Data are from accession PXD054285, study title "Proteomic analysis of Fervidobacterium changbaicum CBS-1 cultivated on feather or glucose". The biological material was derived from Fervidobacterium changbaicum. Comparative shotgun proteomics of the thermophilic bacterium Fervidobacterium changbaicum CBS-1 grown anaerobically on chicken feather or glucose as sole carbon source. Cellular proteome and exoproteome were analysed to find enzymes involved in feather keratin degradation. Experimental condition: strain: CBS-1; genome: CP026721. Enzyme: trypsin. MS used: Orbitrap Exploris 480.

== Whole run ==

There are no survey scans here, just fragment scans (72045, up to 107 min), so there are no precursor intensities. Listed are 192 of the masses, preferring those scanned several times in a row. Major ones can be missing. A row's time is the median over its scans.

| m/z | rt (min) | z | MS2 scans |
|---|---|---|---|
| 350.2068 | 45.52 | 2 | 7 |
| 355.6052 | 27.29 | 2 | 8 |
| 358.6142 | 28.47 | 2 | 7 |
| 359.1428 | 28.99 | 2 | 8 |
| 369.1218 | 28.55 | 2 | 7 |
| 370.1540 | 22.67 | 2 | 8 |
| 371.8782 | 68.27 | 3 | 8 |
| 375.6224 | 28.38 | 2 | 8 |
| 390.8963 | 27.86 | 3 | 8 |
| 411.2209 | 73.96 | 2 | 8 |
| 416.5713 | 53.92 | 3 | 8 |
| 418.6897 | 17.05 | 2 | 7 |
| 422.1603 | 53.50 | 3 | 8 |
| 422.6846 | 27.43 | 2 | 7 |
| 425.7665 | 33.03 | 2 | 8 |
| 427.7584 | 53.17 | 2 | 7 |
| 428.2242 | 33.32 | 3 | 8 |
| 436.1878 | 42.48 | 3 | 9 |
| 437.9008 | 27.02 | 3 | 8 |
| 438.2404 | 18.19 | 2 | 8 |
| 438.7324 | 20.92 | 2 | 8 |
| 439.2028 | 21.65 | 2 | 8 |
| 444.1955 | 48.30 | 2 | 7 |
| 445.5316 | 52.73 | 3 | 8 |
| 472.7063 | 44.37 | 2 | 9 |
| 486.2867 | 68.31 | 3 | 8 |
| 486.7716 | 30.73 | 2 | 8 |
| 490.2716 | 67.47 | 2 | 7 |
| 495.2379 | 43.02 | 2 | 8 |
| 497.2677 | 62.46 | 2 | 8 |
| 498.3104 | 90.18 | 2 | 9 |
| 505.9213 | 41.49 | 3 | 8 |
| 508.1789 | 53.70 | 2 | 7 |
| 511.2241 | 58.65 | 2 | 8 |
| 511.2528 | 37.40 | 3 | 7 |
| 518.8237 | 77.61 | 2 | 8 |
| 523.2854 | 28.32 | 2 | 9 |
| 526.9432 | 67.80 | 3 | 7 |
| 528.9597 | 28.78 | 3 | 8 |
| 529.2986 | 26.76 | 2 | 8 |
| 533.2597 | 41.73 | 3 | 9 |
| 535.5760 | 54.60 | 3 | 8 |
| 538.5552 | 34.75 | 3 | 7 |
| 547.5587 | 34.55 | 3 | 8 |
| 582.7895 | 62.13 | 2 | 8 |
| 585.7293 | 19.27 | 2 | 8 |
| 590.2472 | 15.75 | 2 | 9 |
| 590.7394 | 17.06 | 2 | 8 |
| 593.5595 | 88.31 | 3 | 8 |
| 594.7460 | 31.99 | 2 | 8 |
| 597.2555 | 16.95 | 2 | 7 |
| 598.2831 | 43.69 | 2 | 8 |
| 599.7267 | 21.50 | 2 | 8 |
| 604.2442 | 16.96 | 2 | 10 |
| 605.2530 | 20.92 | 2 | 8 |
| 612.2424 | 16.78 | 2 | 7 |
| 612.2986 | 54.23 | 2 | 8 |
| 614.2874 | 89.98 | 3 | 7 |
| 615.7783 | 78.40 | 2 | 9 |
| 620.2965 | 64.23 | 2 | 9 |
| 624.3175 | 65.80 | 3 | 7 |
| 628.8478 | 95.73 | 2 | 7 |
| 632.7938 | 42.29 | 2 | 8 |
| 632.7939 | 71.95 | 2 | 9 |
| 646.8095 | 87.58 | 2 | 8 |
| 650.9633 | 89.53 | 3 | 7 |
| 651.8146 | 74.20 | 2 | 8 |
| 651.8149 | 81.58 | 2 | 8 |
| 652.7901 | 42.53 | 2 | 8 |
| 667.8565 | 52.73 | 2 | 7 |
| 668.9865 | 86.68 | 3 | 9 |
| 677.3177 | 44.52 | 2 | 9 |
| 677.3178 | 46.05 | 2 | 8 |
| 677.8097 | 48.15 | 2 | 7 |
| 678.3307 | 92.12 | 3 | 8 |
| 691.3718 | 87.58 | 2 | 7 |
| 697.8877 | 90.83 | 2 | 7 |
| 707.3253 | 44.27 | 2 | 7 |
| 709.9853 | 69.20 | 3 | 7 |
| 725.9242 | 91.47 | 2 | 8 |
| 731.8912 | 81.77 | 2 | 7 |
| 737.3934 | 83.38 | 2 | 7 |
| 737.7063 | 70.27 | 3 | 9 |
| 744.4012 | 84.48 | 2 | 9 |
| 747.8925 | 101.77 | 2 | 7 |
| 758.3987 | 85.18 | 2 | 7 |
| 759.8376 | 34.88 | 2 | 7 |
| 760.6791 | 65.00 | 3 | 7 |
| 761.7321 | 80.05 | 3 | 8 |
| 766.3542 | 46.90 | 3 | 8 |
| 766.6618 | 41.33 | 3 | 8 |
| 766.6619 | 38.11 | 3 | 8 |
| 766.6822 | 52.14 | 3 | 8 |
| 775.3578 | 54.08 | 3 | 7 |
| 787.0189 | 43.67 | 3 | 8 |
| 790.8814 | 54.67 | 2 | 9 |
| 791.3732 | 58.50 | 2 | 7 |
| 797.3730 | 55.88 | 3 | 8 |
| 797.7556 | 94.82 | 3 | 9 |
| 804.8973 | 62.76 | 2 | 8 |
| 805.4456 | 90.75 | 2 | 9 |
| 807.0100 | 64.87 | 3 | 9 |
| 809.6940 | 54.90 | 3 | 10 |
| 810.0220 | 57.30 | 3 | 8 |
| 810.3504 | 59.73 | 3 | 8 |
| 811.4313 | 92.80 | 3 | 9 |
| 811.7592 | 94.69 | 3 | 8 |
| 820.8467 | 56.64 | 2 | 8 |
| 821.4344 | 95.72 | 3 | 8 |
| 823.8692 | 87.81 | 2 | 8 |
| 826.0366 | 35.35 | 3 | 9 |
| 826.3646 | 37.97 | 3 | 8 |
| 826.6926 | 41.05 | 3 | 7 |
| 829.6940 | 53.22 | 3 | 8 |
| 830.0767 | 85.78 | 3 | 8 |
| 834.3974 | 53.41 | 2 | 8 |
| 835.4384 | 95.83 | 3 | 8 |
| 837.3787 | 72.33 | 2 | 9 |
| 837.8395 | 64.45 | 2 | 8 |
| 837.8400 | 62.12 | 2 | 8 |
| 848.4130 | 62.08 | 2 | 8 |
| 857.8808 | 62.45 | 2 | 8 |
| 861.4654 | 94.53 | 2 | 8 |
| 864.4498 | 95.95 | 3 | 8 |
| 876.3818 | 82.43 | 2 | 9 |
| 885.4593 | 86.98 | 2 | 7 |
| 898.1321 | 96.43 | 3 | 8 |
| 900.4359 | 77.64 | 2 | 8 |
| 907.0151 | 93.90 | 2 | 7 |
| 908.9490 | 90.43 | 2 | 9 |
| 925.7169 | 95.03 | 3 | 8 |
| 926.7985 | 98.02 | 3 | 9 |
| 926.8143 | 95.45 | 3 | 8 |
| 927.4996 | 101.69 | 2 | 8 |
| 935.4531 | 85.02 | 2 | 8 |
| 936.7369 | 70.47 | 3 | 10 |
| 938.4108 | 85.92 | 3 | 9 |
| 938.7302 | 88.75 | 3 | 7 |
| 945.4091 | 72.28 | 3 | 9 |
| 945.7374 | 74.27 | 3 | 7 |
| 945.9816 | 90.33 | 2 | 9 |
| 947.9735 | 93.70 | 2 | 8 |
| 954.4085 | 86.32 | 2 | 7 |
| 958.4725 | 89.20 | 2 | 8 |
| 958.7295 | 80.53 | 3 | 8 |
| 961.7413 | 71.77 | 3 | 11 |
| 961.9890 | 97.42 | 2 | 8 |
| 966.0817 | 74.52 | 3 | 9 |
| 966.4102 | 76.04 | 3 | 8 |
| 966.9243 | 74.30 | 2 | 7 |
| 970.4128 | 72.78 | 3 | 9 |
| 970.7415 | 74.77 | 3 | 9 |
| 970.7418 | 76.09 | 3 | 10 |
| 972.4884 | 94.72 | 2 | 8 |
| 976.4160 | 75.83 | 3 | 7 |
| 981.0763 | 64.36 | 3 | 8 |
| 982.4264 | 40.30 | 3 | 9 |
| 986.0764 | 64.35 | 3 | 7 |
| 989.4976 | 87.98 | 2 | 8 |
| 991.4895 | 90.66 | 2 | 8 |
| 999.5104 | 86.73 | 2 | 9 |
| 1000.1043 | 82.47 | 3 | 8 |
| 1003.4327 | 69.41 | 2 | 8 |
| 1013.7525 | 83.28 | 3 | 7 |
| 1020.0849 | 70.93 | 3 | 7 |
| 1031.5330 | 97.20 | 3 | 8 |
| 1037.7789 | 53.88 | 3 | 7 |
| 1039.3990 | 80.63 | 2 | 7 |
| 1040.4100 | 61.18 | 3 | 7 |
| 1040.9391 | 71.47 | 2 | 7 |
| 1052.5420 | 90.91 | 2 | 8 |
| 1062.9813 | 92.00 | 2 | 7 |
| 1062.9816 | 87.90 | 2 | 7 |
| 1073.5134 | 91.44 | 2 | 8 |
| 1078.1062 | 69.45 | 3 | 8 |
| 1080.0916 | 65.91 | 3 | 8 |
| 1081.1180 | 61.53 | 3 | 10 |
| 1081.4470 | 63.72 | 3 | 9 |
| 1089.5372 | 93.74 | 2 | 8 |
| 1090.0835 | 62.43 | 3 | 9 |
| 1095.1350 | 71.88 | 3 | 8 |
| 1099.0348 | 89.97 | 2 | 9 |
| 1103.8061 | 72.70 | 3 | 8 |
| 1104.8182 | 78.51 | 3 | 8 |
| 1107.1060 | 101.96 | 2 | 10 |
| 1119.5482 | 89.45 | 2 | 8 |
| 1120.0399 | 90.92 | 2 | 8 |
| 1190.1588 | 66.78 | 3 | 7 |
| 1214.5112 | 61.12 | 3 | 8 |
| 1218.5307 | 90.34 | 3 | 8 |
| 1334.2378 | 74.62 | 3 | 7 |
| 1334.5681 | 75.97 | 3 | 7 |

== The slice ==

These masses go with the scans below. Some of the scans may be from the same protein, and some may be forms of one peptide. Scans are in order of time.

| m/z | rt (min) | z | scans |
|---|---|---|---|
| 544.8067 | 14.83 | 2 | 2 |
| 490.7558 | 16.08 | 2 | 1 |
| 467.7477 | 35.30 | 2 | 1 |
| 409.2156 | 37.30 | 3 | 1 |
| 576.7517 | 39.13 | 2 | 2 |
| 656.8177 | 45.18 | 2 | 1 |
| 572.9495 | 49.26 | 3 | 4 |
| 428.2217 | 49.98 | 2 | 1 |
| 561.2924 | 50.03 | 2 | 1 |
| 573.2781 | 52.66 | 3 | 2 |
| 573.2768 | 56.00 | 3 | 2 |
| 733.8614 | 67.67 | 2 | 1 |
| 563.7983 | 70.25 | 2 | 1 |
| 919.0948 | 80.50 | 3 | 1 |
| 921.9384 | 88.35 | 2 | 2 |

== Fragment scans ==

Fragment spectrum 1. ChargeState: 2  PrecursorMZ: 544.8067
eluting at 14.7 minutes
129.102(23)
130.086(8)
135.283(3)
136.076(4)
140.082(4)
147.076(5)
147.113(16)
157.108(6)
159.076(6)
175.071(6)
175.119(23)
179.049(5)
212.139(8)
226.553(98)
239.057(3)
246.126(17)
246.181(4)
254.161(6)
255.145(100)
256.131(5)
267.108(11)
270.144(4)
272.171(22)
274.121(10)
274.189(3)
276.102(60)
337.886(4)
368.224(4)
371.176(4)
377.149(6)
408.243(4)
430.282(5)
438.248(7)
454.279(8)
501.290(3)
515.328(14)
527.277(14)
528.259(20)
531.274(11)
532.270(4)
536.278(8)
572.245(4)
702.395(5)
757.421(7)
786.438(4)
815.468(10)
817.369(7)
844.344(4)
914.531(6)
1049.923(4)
Peak labels: 147.113: y1 +K, 702.395: y6, 815.468: y7 +I, 408.243: y7^2, 914.531: y8 +V, 501.290: y9^2 +S, 175.071: b2 +SS, 757.421: b7, 129.102: y1-H2O, 130.086: y1-NH3, 256.131: b3-H2O, 147.076: a2
Assignment: SSVIVRDNAK, very likely

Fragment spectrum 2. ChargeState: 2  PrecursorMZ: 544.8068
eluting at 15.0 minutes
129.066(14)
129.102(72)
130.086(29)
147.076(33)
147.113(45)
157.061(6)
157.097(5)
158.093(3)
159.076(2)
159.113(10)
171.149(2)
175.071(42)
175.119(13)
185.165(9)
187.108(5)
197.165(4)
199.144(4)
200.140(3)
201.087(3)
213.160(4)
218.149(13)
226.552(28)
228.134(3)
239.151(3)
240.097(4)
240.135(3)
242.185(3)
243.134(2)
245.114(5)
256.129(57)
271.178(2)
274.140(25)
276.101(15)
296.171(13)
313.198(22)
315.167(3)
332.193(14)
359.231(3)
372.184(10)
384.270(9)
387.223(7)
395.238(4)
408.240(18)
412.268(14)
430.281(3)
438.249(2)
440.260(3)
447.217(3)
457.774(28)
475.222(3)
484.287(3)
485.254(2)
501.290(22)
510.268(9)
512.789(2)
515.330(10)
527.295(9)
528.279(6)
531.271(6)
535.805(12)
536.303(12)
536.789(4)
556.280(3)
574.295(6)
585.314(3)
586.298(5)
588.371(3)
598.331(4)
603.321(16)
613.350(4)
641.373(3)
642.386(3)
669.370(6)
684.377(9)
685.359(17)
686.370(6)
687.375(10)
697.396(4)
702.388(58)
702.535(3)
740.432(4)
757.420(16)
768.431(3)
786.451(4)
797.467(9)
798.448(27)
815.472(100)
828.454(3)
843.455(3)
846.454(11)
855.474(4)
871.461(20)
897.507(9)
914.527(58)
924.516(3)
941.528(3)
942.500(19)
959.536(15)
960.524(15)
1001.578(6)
Same precursor as scan 1 and at about the same time. Recurring here: scan 1's b2, b7, y1, y6, y7, y7^2 and y9^2.
Peak labels: 147.113: y1 +K, 218.149: y2 +A, 332.193: y3 +N, 447.217: y4 +D, 603.321: y5 +R, 702.388: y6 +V, 815.472: y7 +I, 408.240: y7^2, 457.774: y8^2 +V, 1001.578: y9 +S, 501.290: y9^2, 175.071: b2 +SS, 274.140: b3 +V, 387.223: b4 +I, 642.386: b6 +VR, 757.420: b7 +D, 871.461: b8 +N, 942.500: b9 +A, 129.102: y1-H2O, 130.086: y1-NH3, 200.140: y2-H2O, 315.167: y3-NH3, 585.314: y5-H2O, 586.298: y5-NH3, 684.377: y6-H2O, 685.359: y6-NH3, 797.467: y7-H2O, 798.448: y7-NH3, 897.507: y8-NH3, 157.061: b2-H2O, 256.129: b3-H2O, 147.076: a2, 359.231: a4, 535.805: p-H2O^2, 159.113: internal-SV-CO, 185.165: internal-VI-CO, 187.108: internal-SV, 213.160: internal-VI, 484.287: internal-IVRD, 536.303: p-H2O^2 isotope
Assignment: SSVIVRDNAK, near certain

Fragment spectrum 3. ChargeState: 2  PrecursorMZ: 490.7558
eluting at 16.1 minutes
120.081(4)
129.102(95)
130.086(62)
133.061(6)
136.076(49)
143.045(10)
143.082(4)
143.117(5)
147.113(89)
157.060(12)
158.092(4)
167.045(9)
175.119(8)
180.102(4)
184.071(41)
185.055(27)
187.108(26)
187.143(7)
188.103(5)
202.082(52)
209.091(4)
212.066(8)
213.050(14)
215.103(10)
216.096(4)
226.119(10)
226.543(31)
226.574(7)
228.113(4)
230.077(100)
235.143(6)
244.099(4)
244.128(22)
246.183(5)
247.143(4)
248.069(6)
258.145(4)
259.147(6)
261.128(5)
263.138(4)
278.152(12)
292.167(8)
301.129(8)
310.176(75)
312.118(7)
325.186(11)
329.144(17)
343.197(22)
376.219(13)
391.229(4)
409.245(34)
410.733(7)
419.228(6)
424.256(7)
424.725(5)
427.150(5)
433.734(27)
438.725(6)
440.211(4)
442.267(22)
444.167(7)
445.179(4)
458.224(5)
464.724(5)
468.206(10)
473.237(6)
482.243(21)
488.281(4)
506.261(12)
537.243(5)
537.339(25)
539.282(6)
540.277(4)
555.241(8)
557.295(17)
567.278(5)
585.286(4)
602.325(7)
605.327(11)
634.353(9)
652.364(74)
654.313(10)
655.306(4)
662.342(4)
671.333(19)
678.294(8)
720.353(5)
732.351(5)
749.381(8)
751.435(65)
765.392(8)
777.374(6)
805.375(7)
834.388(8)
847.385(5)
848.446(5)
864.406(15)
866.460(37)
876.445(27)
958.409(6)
Peak labels: 147.113: y1 +K, 310.176: y2 +Y, 409.245: y3 +V, 537.339: y4 +K, 652.364: y5 +D, 751.435: y6 +V, 376.219: y6^2, 866.460: y7 +D, 433.734: y7^2, 230.077: b2 +ND, 329.144: b3 +V, 444.167: b4 +D, 671.333: b6 +KV, 129.102: y1-H2O, 130.086: y1-NH3, 292.167: y2-H2O, 634.353: y5-H2O, 848.446: y7-H2O, 424.725: y7-H2O^2, 212.066: b2-H2O, 213.050: b2-NH3, 312.118: b3-NH3, 427.150: b4-NH3, 555.241: b5-NH3, 654.313: b6-NH3, 202.082: a2, 482.243: p-NH3^2, 187.108: internal-DV-CO, 215.103: internal-DV, 235.143: internal-VY-CO, 244.128: internal-DK, 263.138: internal-VY, 343.197: internal-VDK, 442.267: internal-VDKV, 458.224: internal-DVDK, 506.261: internal-DKVY, 136.076: Y immonium
Assignment: NDVDKVYK, near certain

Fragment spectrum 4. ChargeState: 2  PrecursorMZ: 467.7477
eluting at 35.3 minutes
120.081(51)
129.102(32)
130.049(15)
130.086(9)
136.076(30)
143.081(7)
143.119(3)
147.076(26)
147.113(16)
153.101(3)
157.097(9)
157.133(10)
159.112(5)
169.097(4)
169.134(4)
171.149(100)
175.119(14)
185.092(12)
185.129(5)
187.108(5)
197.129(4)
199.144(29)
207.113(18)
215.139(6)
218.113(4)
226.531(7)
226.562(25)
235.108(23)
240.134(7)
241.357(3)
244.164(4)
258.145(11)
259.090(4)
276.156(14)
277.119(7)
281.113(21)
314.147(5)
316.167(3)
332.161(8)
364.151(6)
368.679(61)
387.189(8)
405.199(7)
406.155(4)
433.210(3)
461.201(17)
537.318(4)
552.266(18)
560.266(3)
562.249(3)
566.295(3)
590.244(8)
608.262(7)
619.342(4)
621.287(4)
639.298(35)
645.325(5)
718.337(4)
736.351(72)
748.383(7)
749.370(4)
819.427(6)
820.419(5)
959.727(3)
Peak labels: 147.113: y1 +K, 276.156: y2 +E, 405.199: y3 +E, 552.266: y4 +F, 639.298: y5 +S, 736.351: y6 +P, 368.679: y6^2, 199.144: b2 +VV, 129.102: y1-H2O, 130.086: y1-NH3, 258.145: y2-H2O, 387.189: y3-H2O, 621.287: y5-H2O, 718.337: y6-H2O, 171.149: a2, 157.097: internal-PS-CO, 169.134: internal-VP-CO, 185.092: internal-PS, 197.129: internal-VP, 207.113: internal-SF-CO, 235.108: internal-SF, 277.119: internal-FE, 314.147: internal-PSF-H2O, 332.161: internal-PSF, 364.151: internal-SFE, 461.201: internal-PSFE, 590.244: internal-PSFEE, 120.081: F immonium
Assignment: VVPSFEEK, near certain

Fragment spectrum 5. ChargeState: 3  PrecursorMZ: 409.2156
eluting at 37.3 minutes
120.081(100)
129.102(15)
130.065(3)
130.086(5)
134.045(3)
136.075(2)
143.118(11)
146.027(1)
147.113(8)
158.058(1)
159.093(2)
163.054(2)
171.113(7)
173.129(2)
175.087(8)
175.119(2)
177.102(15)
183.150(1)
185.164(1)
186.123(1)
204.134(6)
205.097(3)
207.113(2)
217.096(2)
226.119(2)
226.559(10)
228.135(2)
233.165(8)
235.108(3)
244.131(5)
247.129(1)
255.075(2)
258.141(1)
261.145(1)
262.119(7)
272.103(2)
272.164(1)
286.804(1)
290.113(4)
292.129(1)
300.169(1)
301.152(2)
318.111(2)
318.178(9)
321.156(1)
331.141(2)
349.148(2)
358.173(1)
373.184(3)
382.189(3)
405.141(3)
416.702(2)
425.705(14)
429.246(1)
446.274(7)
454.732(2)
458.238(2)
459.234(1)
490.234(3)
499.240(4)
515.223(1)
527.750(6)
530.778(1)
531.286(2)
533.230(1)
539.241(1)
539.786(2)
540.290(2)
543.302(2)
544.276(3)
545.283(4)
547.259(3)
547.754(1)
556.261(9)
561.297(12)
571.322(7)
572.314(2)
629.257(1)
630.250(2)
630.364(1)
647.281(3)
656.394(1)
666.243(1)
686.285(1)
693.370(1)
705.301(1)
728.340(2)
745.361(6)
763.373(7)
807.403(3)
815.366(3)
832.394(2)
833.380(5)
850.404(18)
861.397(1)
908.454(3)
Peak labels: 147.113: y1 +K, 693.370: y5, 807.403: y6 +N, 908.454: y7 +T, 454.732: y7^2, 539.786: y9^2 +GL, 205.097: b2 +FG, 318.178: b3 +L, 129.102: y1-H2O, 130.086: y1-NH3, 258.141: y2-H2O, 530.778: y9-H2O^2, 300.169: b3-H2O, 177.102: a2, 547.259: internal-NRFE, 120.081: F immonium, 540.290: y9^2 isotope
Assignment: FGLTNNRFEK, likely

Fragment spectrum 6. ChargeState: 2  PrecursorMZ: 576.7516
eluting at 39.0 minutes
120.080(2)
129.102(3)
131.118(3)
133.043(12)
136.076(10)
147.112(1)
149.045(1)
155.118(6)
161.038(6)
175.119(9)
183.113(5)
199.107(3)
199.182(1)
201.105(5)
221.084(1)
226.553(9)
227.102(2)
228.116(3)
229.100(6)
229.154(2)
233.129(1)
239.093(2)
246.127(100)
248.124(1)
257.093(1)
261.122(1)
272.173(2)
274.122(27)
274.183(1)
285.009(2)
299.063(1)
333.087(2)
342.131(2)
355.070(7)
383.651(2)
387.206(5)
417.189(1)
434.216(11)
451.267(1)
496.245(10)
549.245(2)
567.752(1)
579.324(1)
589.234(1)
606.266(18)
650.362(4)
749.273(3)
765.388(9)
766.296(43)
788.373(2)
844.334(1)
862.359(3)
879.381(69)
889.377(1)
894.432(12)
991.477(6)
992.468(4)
Peak labels: 175.119: y1 +R, 434.216: y3 +C[Carbamidomethyl]V, 549.245: y4 +D, 606.266: y5 +G, 766.296: y6 +C[Carbamidomethyl], 383.651: y6^2, 879.381: y7 +L, 992.468: y8 +I, 274.122: b2 +C[Carbamidomethyl]I, 387.206: b3 +L, 417.189: y3-NH3, 589.234: y5-NH3, 749.273: y6-NH3, 862.359: y7-NH3, 133.043: a1, 246.127: a2, 333.087: internal-C[Carbamidomethyl]GD
Assignment: C[Carbamidomethyl]ILC[Carbamidomethyl]GDC[Carbamidomethyl]VR, near certain

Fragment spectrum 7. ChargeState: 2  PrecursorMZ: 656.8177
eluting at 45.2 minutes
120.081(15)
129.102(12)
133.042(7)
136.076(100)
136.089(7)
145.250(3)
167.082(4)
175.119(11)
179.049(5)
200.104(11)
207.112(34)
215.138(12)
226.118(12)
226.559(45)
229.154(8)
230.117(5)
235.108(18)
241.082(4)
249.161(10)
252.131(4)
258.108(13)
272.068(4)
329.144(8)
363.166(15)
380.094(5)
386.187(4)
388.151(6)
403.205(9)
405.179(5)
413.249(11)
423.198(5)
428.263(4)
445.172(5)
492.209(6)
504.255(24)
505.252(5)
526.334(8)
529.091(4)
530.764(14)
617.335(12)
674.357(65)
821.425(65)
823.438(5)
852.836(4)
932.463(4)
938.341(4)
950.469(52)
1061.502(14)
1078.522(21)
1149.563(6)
Peak labels: 175.119: y1 +R, 403.205: y3 +NN, 504.255: y4 +T, 617.335: y5 +L, 674.357: y6 +G, 821.425: y7 +F, 950.469: y8 +E, 1078.522: y9 +Q, 1149.563: y10 +A, 235.108: b2 +YA, 363.166: b3 +Q, 492.209: b4 +E, 932.463: y8-H2O, 1061.502: y9-NH3, 530.764: y9-H2O^2, 207.112: a2, 200.104: internal-AQ, 215.138: internal-LT, 258.108: internal-QE, 329.144: internal-AQE, 405.179: internal-QEF, 120.081: F immonium, 136.076: Y immonium
Assignment: YAQEFGLTNNR, near certain

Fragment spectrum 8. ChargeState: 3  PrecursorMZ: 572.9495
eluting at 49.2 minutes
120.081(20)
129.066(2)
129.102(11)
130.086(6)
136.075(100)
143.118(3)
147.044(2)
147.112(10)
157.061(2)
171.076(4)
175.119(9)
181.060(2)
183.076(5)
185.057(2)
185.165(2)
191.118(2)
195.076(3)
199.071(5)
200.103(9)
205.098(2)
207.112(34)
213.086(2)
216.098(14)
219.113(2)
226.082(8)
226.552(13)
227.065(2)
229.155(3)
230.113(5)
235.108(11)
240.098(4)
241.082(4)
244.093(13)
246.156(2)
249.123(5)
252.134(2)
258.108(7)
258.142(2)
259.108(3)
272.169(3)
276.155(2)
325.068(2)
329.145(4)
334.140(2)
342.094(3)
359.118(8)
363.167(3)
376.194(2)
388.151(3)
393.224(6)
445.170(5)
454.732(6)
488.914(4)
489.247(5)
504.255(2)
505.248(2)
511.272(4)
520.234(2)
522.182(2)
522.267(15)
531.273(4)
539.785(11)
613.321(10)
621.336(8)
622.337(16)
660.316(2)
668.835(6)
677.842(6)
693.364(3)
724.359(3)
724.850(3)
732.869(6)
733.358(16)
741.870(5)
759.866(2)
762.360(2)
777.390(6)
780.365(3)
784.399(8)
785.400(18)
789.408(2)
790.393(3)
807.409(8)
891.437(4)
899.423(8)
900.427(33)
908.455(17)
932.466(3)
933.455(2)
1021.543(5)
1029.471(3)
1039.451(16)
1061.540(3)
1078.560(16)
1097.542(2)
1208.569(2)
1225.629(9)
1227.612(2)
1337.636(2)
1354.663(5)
Relative to scan 7, the neutral mass is about 404.21 Da heavier. Shared peaks include that scan's b2 and b3. Shifted by that mass: that scan's y3 to 807.409 (y6 here), y4 to 908.455 (y7 here), y5 to 1021.543 (y8 here), y6 to 1078.560 (y9 here), y7 to 1225.629 (y10 here).
Peak labels: 147.112: y1 +K, 276.155: y2 +E, 693.364: y5 +NRF, 807.409: y6 +N, 908.455: y7 +T, 454.732: y7^2, 1021.543: y8 +L, 511.272: y8^2, 1078.560: y9 +G, 539.785: y9^2, 1225.629: y10 +F, 613.321: y10^2, 1354.663: y11 +E, 677.842: y11^2, 741.870: y12^2 +Q, 777.390: y13^2 +A, 235.108: b2 +YA, 363.167: b3 +Q, 129.102: y1-H2O, 130.086: y1-NH3, 258.142: y2-H2O, 789.408: y6-H2O, 790.393: y6-NH3, 891.437: y7-NH3, 1061.540: y9-NH3, 531.273: y9-NH3^2, 1337.636: y11-NH3, 668.835: y11-H2O^2, 732.869: y12-H2O^2, 733.358: y12-NH3^2, 207.112: a2, 200.103: internal-AQ, 205.098: internal-FG, 216.098: internal-TN, 230.113: internal-QE-CO, 240.098: internal-QE-H2O, 258.108: internal-QE, 329.145: internal-AQE, 334.140: internal-EFG, 120.081: F immonium, 136.075: Y immonium
Assignment: YAQEFGLTNNRFEK, near certain

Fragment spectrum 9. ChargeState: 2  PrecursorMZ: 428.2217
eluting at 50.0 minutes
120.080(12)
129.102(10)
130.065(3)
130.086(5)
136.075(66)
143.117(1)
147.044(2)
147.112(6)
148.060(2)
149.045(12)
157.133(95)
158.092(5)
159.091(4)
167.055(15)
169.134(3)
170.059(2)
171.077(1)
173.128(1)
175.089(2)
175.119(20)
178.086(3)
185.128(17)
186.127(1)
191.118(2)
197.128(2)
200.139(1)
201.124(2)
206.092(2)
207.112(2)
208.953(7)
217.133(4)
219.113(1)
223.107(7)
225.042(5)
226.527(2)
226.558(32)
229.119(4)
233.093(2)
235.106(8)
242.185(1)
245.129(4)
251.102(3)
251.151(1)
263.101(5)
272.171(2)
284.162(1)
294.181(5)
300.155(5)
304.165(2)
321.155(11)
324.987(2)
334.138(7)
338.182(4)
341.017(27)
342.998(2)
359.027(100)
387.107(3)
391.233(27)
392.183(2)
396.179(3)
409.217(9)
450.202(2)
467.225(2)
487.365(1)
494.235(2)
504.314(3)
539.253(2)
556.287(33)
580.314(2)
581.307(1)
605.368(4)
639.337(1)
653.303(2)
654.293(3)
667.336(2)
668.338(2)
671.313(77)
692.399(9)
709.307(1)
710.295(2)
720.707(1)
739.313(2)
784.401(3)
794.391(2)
Peak labels: 175.119: y1 +R, 338.182: y2 +Y, 409.217: y3 +A, 556.287: y4 +F, 671.313: y5 +D, 784.401: y6 +I, 185.128: b2 +AI, 300.155: b3 +D, 158.092: y1-NH3, 321.155: y2-NH3, 653.303: y5-H2O, 654.293: y5-NH3, 157.133: a2, 191.118: internal-FA-CO, 201.124: internal-ID-CO, 207.112: internal-AY-CO, 219.113: internal-FA, 229.119: internal-ID, 235.106: internal-AY, 263.101: internal-DF, 334.138: internal-DFA, 120.080: F immonium, 136.075: Y immonium
Assignment: AIDFAYR, near certain

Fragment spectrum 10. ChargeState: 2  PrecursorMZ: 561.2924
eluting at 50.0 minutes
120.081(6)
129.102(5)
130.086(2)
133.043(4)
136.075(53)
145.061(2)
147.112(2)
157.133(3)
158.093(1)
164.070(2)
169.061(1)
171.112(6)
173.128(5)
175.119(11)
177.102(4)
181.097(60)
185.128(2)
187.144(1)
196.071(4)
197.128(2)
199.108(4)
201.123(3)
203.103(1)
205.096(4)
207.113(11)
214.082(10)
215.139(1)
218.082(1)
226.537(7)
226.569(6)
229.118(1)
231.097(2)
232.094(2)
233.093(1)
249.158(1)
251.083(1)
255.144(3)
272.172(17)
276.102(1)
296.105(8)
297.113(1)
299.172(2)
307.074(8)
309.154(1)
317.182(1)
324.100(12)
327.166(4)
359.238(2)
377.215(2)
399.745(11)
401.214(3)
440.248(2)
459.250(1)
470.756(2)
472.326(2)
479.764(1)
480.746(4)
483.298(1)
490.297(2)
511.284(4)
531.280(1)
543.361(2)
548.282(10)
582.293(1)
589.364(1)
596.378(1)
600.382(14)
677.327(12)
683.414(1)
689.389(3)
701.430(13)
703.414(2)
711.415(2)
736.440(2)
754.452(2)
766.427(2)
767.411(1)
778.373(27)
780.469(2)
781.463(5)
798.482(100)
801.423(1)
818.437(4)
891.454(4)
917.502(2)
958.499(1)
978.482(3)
Peak labels: 175.119: y1 +R, 359.238: y3 +AI, 472.326: y4 +L, 543.361: y5 +A, 600.382: y6 +G, 701.430: y7 +T, 798.482: y8 +P, 399.745: y8^2, 479.764: y9^2 +C[Carbamidomethyl], 324.100: b2 +YC[Carbamidomethyl], 158.093: y1-NH3, 683.414: y7-H2O, 780.469: y8-H2O, 781.463: y8-NH3, 470.756: y9-H2O^2, 296.105: a2, 157.133: internal-AL-CO, 171.112: internal-PT-CO, 181.097: internal-PT-H2O, 185.128: internal-AL, 199.108: internal-PT, 327.166: internal-PTGA, 440.248: internal-PTGAL, 511.284: internal-PTGALA, 133.043: C(cam) immonium, 136.075: Y immonium
Assignment: YC[Carbamidomethyl]PTGALAIR, near certain

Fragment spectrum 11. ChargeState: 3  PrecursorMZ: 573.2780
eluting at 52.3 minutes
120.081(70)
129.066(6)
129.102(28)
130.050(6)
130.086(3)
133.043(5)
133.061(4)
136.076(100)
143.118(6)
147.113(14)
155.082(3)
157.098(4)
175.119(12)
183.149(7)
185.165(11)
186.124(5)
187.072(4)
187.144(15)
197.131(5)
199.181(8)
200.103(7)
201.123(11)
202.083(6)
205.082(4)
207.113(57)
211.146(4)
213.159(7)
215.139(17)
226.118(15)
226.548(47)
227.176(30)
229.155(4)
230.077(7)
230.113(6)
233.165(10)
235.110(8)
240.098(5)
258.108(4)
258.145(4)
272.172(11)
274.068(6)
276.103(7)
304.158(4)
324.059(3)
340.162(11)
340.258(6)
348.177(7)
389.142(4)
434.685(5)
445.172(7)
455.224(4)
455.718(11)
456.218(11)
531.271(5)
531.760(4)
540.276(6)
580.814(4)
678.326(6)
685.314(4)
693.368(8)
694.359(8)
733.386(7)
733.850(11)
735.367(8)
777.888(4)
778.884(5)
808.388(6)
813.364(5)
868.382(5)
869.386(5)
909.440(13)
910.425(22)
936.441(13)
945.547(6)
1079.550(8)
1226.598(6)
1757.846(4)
Compared with scan 8, the neutral mass is about 0.99 Da heavier. Shared peaks include scan 8's b2, y1 and y5. Shifted by that mass, divided by the ion's charge: that scan's y6 to 808.388, y7 to 909.440, y7^2 to 455.224, y9 to 1079.550, y9^2 to 540.276.
Peak labels: 147.113: y1 +K, 693.368: y5, 808.388: y6 +N[Deamidated], 909.440: y7 +T, 455.224: y7^2, 1079.550: y9 +GL, 540.276: y9^2, 1226.598: y10 +F, 678.326: y11^2 +E, 777.888: y13^2 +AQ, 235.110: b2 +YA, 910.425: b8, 129.102: y1-H2O, 130.086: y1-NH3, 258.145: y2-H2O, 531.271: y9-H2O^2, 531.760: y9-NH3^2, 733.850: y12-NH3^2, 207.113: a2, 187.144: internal-LT-CO, 200.103: internal-AQ, 202.083: internal-N[Deamidated]N-CO, 215.139: internal-LT, 230.077: internal-N[Deamidated]N, 230.113: internal-QE-CO, 240.098: internal-QE-H2O, 258.108: internal-QE, 120.081: F immonium, 136.076: Y immonium
Assignment: YAQEFGLTN[Deamidated]NRFEK, likely; or YAQEFGLTNN[Deamidated]RFEK, long shot

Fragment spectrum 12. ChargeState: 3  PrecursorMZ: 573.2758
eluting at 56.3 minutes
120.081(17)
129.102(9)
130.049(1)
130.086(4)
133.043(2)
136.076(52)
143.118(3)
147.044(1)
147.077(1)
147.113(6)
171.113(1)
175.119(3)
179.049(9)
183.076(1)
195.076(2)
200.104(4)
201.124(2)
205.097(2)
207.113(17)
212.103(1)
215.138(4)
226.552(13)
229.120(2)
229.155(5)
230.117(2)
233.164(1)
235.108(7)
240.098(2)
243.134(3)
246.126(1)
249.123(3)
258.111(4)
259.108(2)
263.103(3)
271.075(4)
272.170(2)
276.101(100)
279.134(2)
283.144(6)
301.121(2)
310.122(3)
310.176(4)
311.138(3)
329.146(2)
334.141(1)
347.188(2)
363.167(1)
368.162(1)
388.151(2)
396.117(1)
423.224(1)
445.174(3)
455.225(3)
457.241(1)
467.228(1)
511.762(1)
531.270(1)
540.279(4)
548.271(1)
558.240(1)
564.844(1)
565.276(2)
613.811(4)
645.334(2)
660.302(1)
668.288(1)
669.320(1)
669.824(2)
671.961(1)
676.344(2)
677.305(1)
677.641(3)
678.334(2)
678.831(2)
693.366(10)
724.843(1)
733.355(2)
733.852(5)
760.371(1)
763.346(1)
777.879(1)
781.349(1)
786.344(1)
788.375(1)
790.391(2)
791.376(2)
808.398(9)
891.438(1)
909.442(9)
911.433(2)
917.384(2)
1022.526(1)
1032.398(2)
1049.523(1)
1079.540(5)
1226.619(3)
Compared with scan 8, this peptide measures about 0.98 Da heavier. The peaks in common include scan 8's b2, b3, y1 and y5. Shifted by that mass, divided by the ion's charge: scan 8's y6 to 808.398, y7 to 909.442, y7^2 to 455.225, y8 to 1022.526, y8^2 to 511.762.
Peak labels: 147.113: y1 +K, 423.224: y3 +FE, 693.366: y5 +NR, 347.188: y5^2, 808.398: y6 +N[Deamidated], 909.442: y7 +T, 455.225: y7^2, 1022.526: y8 +L, 511.762: y8^2, 1079.540: y9 +G, 540.279: y9^2, 1226.619: y10 +F, 613.811: y10^2, 678.334: y11^2 +E, 777.879: y13^2 +AQ, 235.108: b2 +YA, 363.167: b3 +Q, 129.102: y1-H2O, 130.086: y1-NH3, 676.344: y5-NH3, 790.391: y6-H2O, 891.438: y7-H2O, 531.270: y9-H2O^2, 669.320: y11-H2O^2, 669.824: y11-NH3^2, 733.355: y12-H2O^2, 733.852: y12-NH3^2, 791.376: b7-H2O, 207.113: a2, 143.118: internal-GL-CO, 171.113: internal-GL, 200.104: internal-AQ, 205.097: internal-FG, 215.138: internal-LT, 329.146: internal-AQE, 334.141: internal-EFG, 120.081: F immonium, 136.076: Y immonium, 678.831: y11^2 isotope
Assignment: YAQEFGLTN[Deamidated]NRFEK, near certain

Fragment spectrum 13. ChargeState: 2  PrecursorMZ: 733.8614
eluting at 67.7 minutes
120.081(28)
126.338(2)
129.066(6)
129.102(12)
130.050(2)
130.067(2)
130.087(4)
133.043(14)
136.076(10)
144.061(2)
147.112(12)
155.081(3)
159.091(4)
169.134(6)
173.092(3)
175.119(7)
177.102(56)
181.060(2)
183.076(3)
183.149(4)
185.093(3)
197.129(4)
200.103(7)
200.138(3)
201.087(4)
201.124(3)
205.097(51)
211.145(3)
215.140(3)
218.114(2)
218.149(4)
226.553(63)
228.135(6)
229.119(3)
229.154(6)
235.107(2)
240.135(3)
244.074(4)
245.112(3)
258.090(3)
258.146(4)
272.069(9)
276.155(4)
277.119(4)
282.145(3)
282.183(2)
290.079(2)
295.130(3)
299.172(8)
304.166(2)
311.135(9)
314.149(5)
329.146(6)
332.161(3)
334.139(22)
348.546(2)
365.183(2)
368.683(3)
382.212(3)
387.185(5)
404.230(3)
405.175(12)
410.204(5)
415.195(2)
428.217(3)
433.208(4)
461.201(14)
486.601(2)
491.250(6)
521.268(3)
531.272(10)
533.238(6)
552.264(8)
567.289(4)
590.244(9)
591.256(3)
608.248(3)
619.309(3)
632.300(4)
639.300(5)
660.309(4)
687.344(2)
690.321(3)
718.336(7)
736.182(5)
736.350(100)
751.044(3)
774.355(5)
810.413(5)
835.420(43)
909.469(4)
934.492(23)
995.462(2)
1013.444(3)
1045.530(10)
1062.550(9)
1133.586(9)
Against scan 4, this peptide measures about 532.23 Da heavier. The peaks in common include scan 4's y1, y2, y4, y5, y6 and y6^2.
Peak labels: 147.112: y1 +K, 276.155: y2 +E, 552.264: y4 +FE, 639.300: y5 +S, 736.350: y6 +P, 368.683: y6^2, 835.420: y7 +V, 934.492: y8 +V, 1062.550: y9 +Q, 1133.586: y10 +A, 567.289: y10^2, 205.097: b2 +GF, 334.139: b3 +E, 405.175: b4 +A, 533.238: b5 +Q, 632.300: b6 +V, 129.102: y1-H2O, 130.087: y1-NH3, 258.146: y2-H2O, 387.185: y3-H2O, 718.336: y6-H2O, 1045.530: y9-NH3, 810.413: b8-H2O, 177.102: a2, 169.134: internal-VP-CO, 173.092: internal-EA-CO, 183.076: internal-EA-H2O, 185.093: internal-PS, 197.129: internal-VP, 200.103: internal-AQ, 200.138: internal-QV-CO, 201.087: internal-EA, 228.135: internal-QV, 235.107: internal-SF, 277.119: internal-FE, 299.172: internal-AQV, 311.135: internal-EAQ-H2O, 314.149: internal-PSF-H2O, 329.146: internal-EAQ, 332.161: internal-PSF, 428.217: internal-EAQV, 461.201: internal-PSFE, 590.244: internal-PSFEE, 120.081: F immonium
Assignment: GFEAQVVPSFEEK, near certain

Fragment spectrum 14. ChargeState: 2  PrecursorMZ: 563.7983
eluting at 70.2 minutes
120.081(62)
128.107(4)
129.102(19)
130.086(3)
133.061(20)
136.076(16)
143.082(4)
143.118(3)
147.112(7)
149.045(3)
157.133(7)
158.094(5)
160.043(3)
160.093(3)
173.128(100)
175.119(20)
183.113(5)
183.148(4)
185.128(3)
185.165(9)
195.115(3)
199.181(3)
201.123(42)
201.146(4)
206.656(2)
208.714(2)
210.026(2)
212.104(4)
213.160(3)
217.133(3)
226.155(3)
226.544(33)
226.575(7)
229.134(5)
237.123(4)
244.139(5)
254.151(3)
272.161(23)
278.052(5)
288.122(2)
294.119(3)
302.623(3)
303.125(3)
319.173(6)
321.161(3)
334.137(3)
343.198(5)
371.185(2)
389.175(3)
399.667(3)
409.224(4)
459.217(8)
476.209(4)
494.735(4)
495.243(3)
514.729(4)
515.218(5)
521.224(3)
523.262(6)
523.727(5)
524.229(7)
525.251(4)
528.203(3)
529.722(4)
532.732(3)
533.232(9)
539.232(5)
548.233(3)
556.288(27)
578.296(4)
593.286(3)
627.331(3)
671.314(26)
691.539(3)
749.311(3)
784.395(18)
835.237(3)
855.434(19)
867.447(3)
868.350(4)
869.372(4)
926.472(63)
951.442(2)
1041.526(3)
Against scan 9, the neutral mass is about 271.15 Da heavier. Recurring here: that scan's y1, y3, y4, y5 and y6.
Peak labels: 175.119: y1 +R, 409.224: y3 +AY, 556.288: y4 +F, 671.314: y5 +D, 784.395: y6 +I, 855.434: y7 +A, 926.472: y8 +A, 201.123: b2 +SI, 272.161: b3 +A, 343.198: b4 +A, 158.094: y1-NH3, 183.113: b2-H2O, 254.151: b3-H2O, 173.128: a2, 143.082: internal-AA, 157.133: internal-IA-CO, 185.128: internal-IA, 334.137: internal-DFA, 120.081: F immonium, 136.076: Y immonium
Assignment: SIAAIDFAYR, near certain

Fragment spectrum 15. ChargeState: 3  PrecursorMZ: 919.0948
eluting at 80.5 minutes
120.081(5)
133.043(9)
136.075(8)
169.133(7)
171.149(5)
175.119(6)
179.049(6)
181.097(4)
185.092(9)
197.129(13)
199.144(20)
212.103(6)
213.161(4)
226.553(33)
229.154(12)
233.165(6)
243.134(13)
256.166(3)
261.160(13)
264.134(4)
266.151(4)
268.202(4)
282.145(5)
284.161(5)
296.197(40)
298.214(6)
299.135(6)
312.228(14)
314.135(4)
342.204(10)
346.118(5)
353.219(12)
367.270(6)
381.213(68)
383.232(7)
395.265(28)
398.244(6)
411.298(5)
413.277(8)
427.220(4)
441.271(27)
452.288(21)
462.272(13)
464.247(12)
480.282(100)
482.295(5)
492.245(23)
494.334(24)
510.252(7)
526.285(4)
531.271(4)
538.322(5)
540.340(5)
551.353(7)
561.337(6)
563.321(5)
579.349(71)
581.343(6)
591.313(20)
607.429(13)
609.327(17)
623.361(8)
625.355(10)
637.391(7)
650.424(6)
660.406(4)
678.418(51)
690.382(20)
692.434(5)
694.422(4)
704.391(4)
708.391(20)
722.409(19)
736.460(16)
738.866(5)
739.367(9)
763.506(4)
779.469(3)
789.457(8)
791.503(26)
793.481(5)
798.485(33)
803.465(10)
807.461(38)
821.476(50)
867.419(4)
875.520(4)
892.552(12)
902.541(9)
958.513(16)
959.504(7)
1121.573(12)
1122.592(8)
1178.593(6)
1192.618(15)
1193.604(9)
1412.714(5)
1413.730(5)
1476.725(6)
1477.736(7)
Peak labels: 175.119: y1 +R, 798.485: y8, 958.513: y9 +C[Carbamidomethyl], 1121.573: y10 +Y, 1192.618: y11 +A, 243.134: b2 +LE, 133.043: C(cam) immonium, 136.075: Y immonium
Assignment: LENTEC[Carbamidomethyl]VLC[Carbamidomethyl]GQC[Carbamidomethyl]VAYC[Carbamidomethyl]PTGALAIR, very likely

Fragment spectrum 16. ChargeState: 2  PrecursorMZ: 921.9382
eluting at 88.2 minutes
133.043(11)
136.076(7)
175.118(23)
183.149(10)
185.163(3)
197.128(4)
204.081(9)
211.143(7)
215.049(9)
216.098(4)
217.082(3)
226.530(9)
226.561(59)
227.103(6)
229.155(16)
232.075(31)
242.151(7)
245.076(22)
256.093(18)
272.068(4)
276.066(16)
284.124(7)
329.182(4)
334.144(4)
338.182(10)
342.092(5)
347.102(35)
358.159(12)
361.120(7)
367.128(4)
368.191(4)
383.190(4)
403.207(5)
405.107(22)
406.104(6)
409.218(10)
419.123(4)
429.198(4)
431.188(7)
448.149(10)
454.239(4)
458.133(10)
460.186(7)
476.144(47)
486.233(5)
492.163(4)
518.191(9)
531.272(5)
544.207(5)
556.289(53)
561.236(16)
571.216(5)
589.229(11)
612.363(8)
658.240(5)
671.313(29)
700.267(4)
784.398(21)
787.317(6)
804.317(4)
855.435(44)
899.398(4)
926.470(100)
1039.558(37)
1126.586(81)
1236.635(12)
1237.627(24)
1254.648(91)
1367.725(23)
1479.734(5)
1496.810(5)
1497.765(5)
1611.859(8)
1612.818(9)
Compared with scan 14, the neutral mass is about 716.28 Da heavier. Shared peaks include that scan's y1, y3, y4, y5, y6, y7 and y8.
Peak labels: 175.118: y1 +R, 338.182: y2 +Y, 409.218: y3 +A, 556.289: y4 +F, 671.313: y5 +D, 784.398: y6 +I, 855.435: y7 +A, 926.470: y8 +A, 1039.558: y9 +I, 1126.586: y10 +S, 1254.648: y11 +Q, 1367.725: y12 +I, 232.075: b2 +AC[Carbamidomethyl], 347.102: b3 +D, 476.144: b4 +E, 589.229: b5 +I, 804.317: b7 +QS, 1236.635: y11-H2O, 1237.627: y11-NH3, 1479.734: y13-NH3, 458.133: b4-H2O, 571.216: b5-H2O, 700.267: b6-NH3, 899.398: b8-H2O, 204.081: a2, 448.149: a4, 561.236: a5, 216.098: internal-QS, 217.082: internal-DE-CO, 242.151: internal-IQ, 245.076: internal-DE, 276.066: internal-C[Carbamidomethyl]D, 329.182: internal-IQS, 358.159: internal-DEI, 405.107: internal-C[Carbamidomethyl]DE, 518.191: internal-C[Carbamidomethyl]DEI, 133.043: C(cam) immonium, 136.076: Y immonium
Assignment: AC[Carbamidomethyl]DEIQSIAAIDFAYR, near certain

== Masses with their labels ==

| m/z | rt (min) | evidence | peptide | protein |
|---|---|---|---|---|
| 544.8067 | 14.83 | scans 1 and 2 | SSVIVRDNAK | 4Fe-4S dicluster domain-containing protein (A0ABX5QQC3) |
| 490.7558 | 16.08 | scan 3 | NDVDKVYK | 4Fe-4S dicluster domain-containing protein (A0ABX5QQC3) |
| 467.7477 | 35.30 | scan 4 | VVPSFEEK | 4Fe-4S dicluster domain-containing protein (A0ABX5QQC3) |
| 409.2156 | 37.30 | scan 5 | FGLTNNRFEK (uncertain) | 4Fe-4S dicluster domain-containing protein (A0ABX5QQC3), if the peptide is right |
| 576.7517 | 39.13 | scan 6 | C[Carbamidomethyl]ILC[Carbamidomethyl]GDC[Carbamidomethyl]VR | 4Fe-4S dicluster domain-containing protein (A0ABX5QQC3) |
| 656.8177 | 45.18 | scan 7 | YAQEFGLTNNR | 4Fe-4S dicluster domain-containing protein (A0ABX5QQC3) |
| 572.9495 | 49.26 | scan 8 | YAQEFGLTNNRFEK | 4Fe-4S dicluster domain-containing protein (A0ABX5QQC3) |
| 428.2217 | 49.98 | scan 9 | AIDFAYR | 4Fe-4S dicluster domain-containing protein (A0ABX5QQC3) |
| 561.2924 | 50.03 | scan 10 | YC[Carbamidomethyl]PTGALAIR | 4Fe-4S dicluster domain-containing protein (A0ABX5QQC3) |
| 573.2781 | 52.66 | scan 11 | YAQEFGLTN[Deamidated]NRFEK (site uncertain) | 4Fe-4S dicluster domain-containing protein (A0ABX5QQC3) |
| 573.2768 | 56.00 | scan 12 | YAQEFGLTN[Deamidated]NRFEK | 4Fe-4S dicluster domain-containing protein (A0ABX5QQC3) |
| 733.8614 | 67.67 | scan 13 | GFEAQVVPSFEEK | 4Fe-4S dicluster domain-containing protein (A0ABX5QQC3) |
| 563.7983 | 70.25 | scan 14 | SIAAIDFAYR | 4Fe-4S dicluster domain-containing protein (A0ABX5QQC3) |
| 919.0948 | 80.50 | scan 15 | LENTEC[Carbamidomethyl]VLC[Carbamidomethyl]GQC[Carbamidomethyl]VAYC[Carbamidomethyl]PTGALAIR | 4Fe-4S dicluster domain-containing protein (A0ABX5QQC3) |
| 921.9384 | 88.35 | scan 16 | AC[Carbamidomethyl]DEIQSIAAIDFAYR | 4Fe-4S dicluster domain-containing protein (A0ABX5QQC3) |

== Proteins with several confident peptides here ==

- Scans 1, 2, 3, 4, 6, 7, 8, 9, 10, 11, 12, 13, 14, 15 and 16: 12 peptides of 4Fe-4S dicluster domain-containing protein (CBS1_01710, A0ABX5QQC3). These scans cover residues 111-124 and 134-213 of its 668 residues. Scan 5 may belong here too.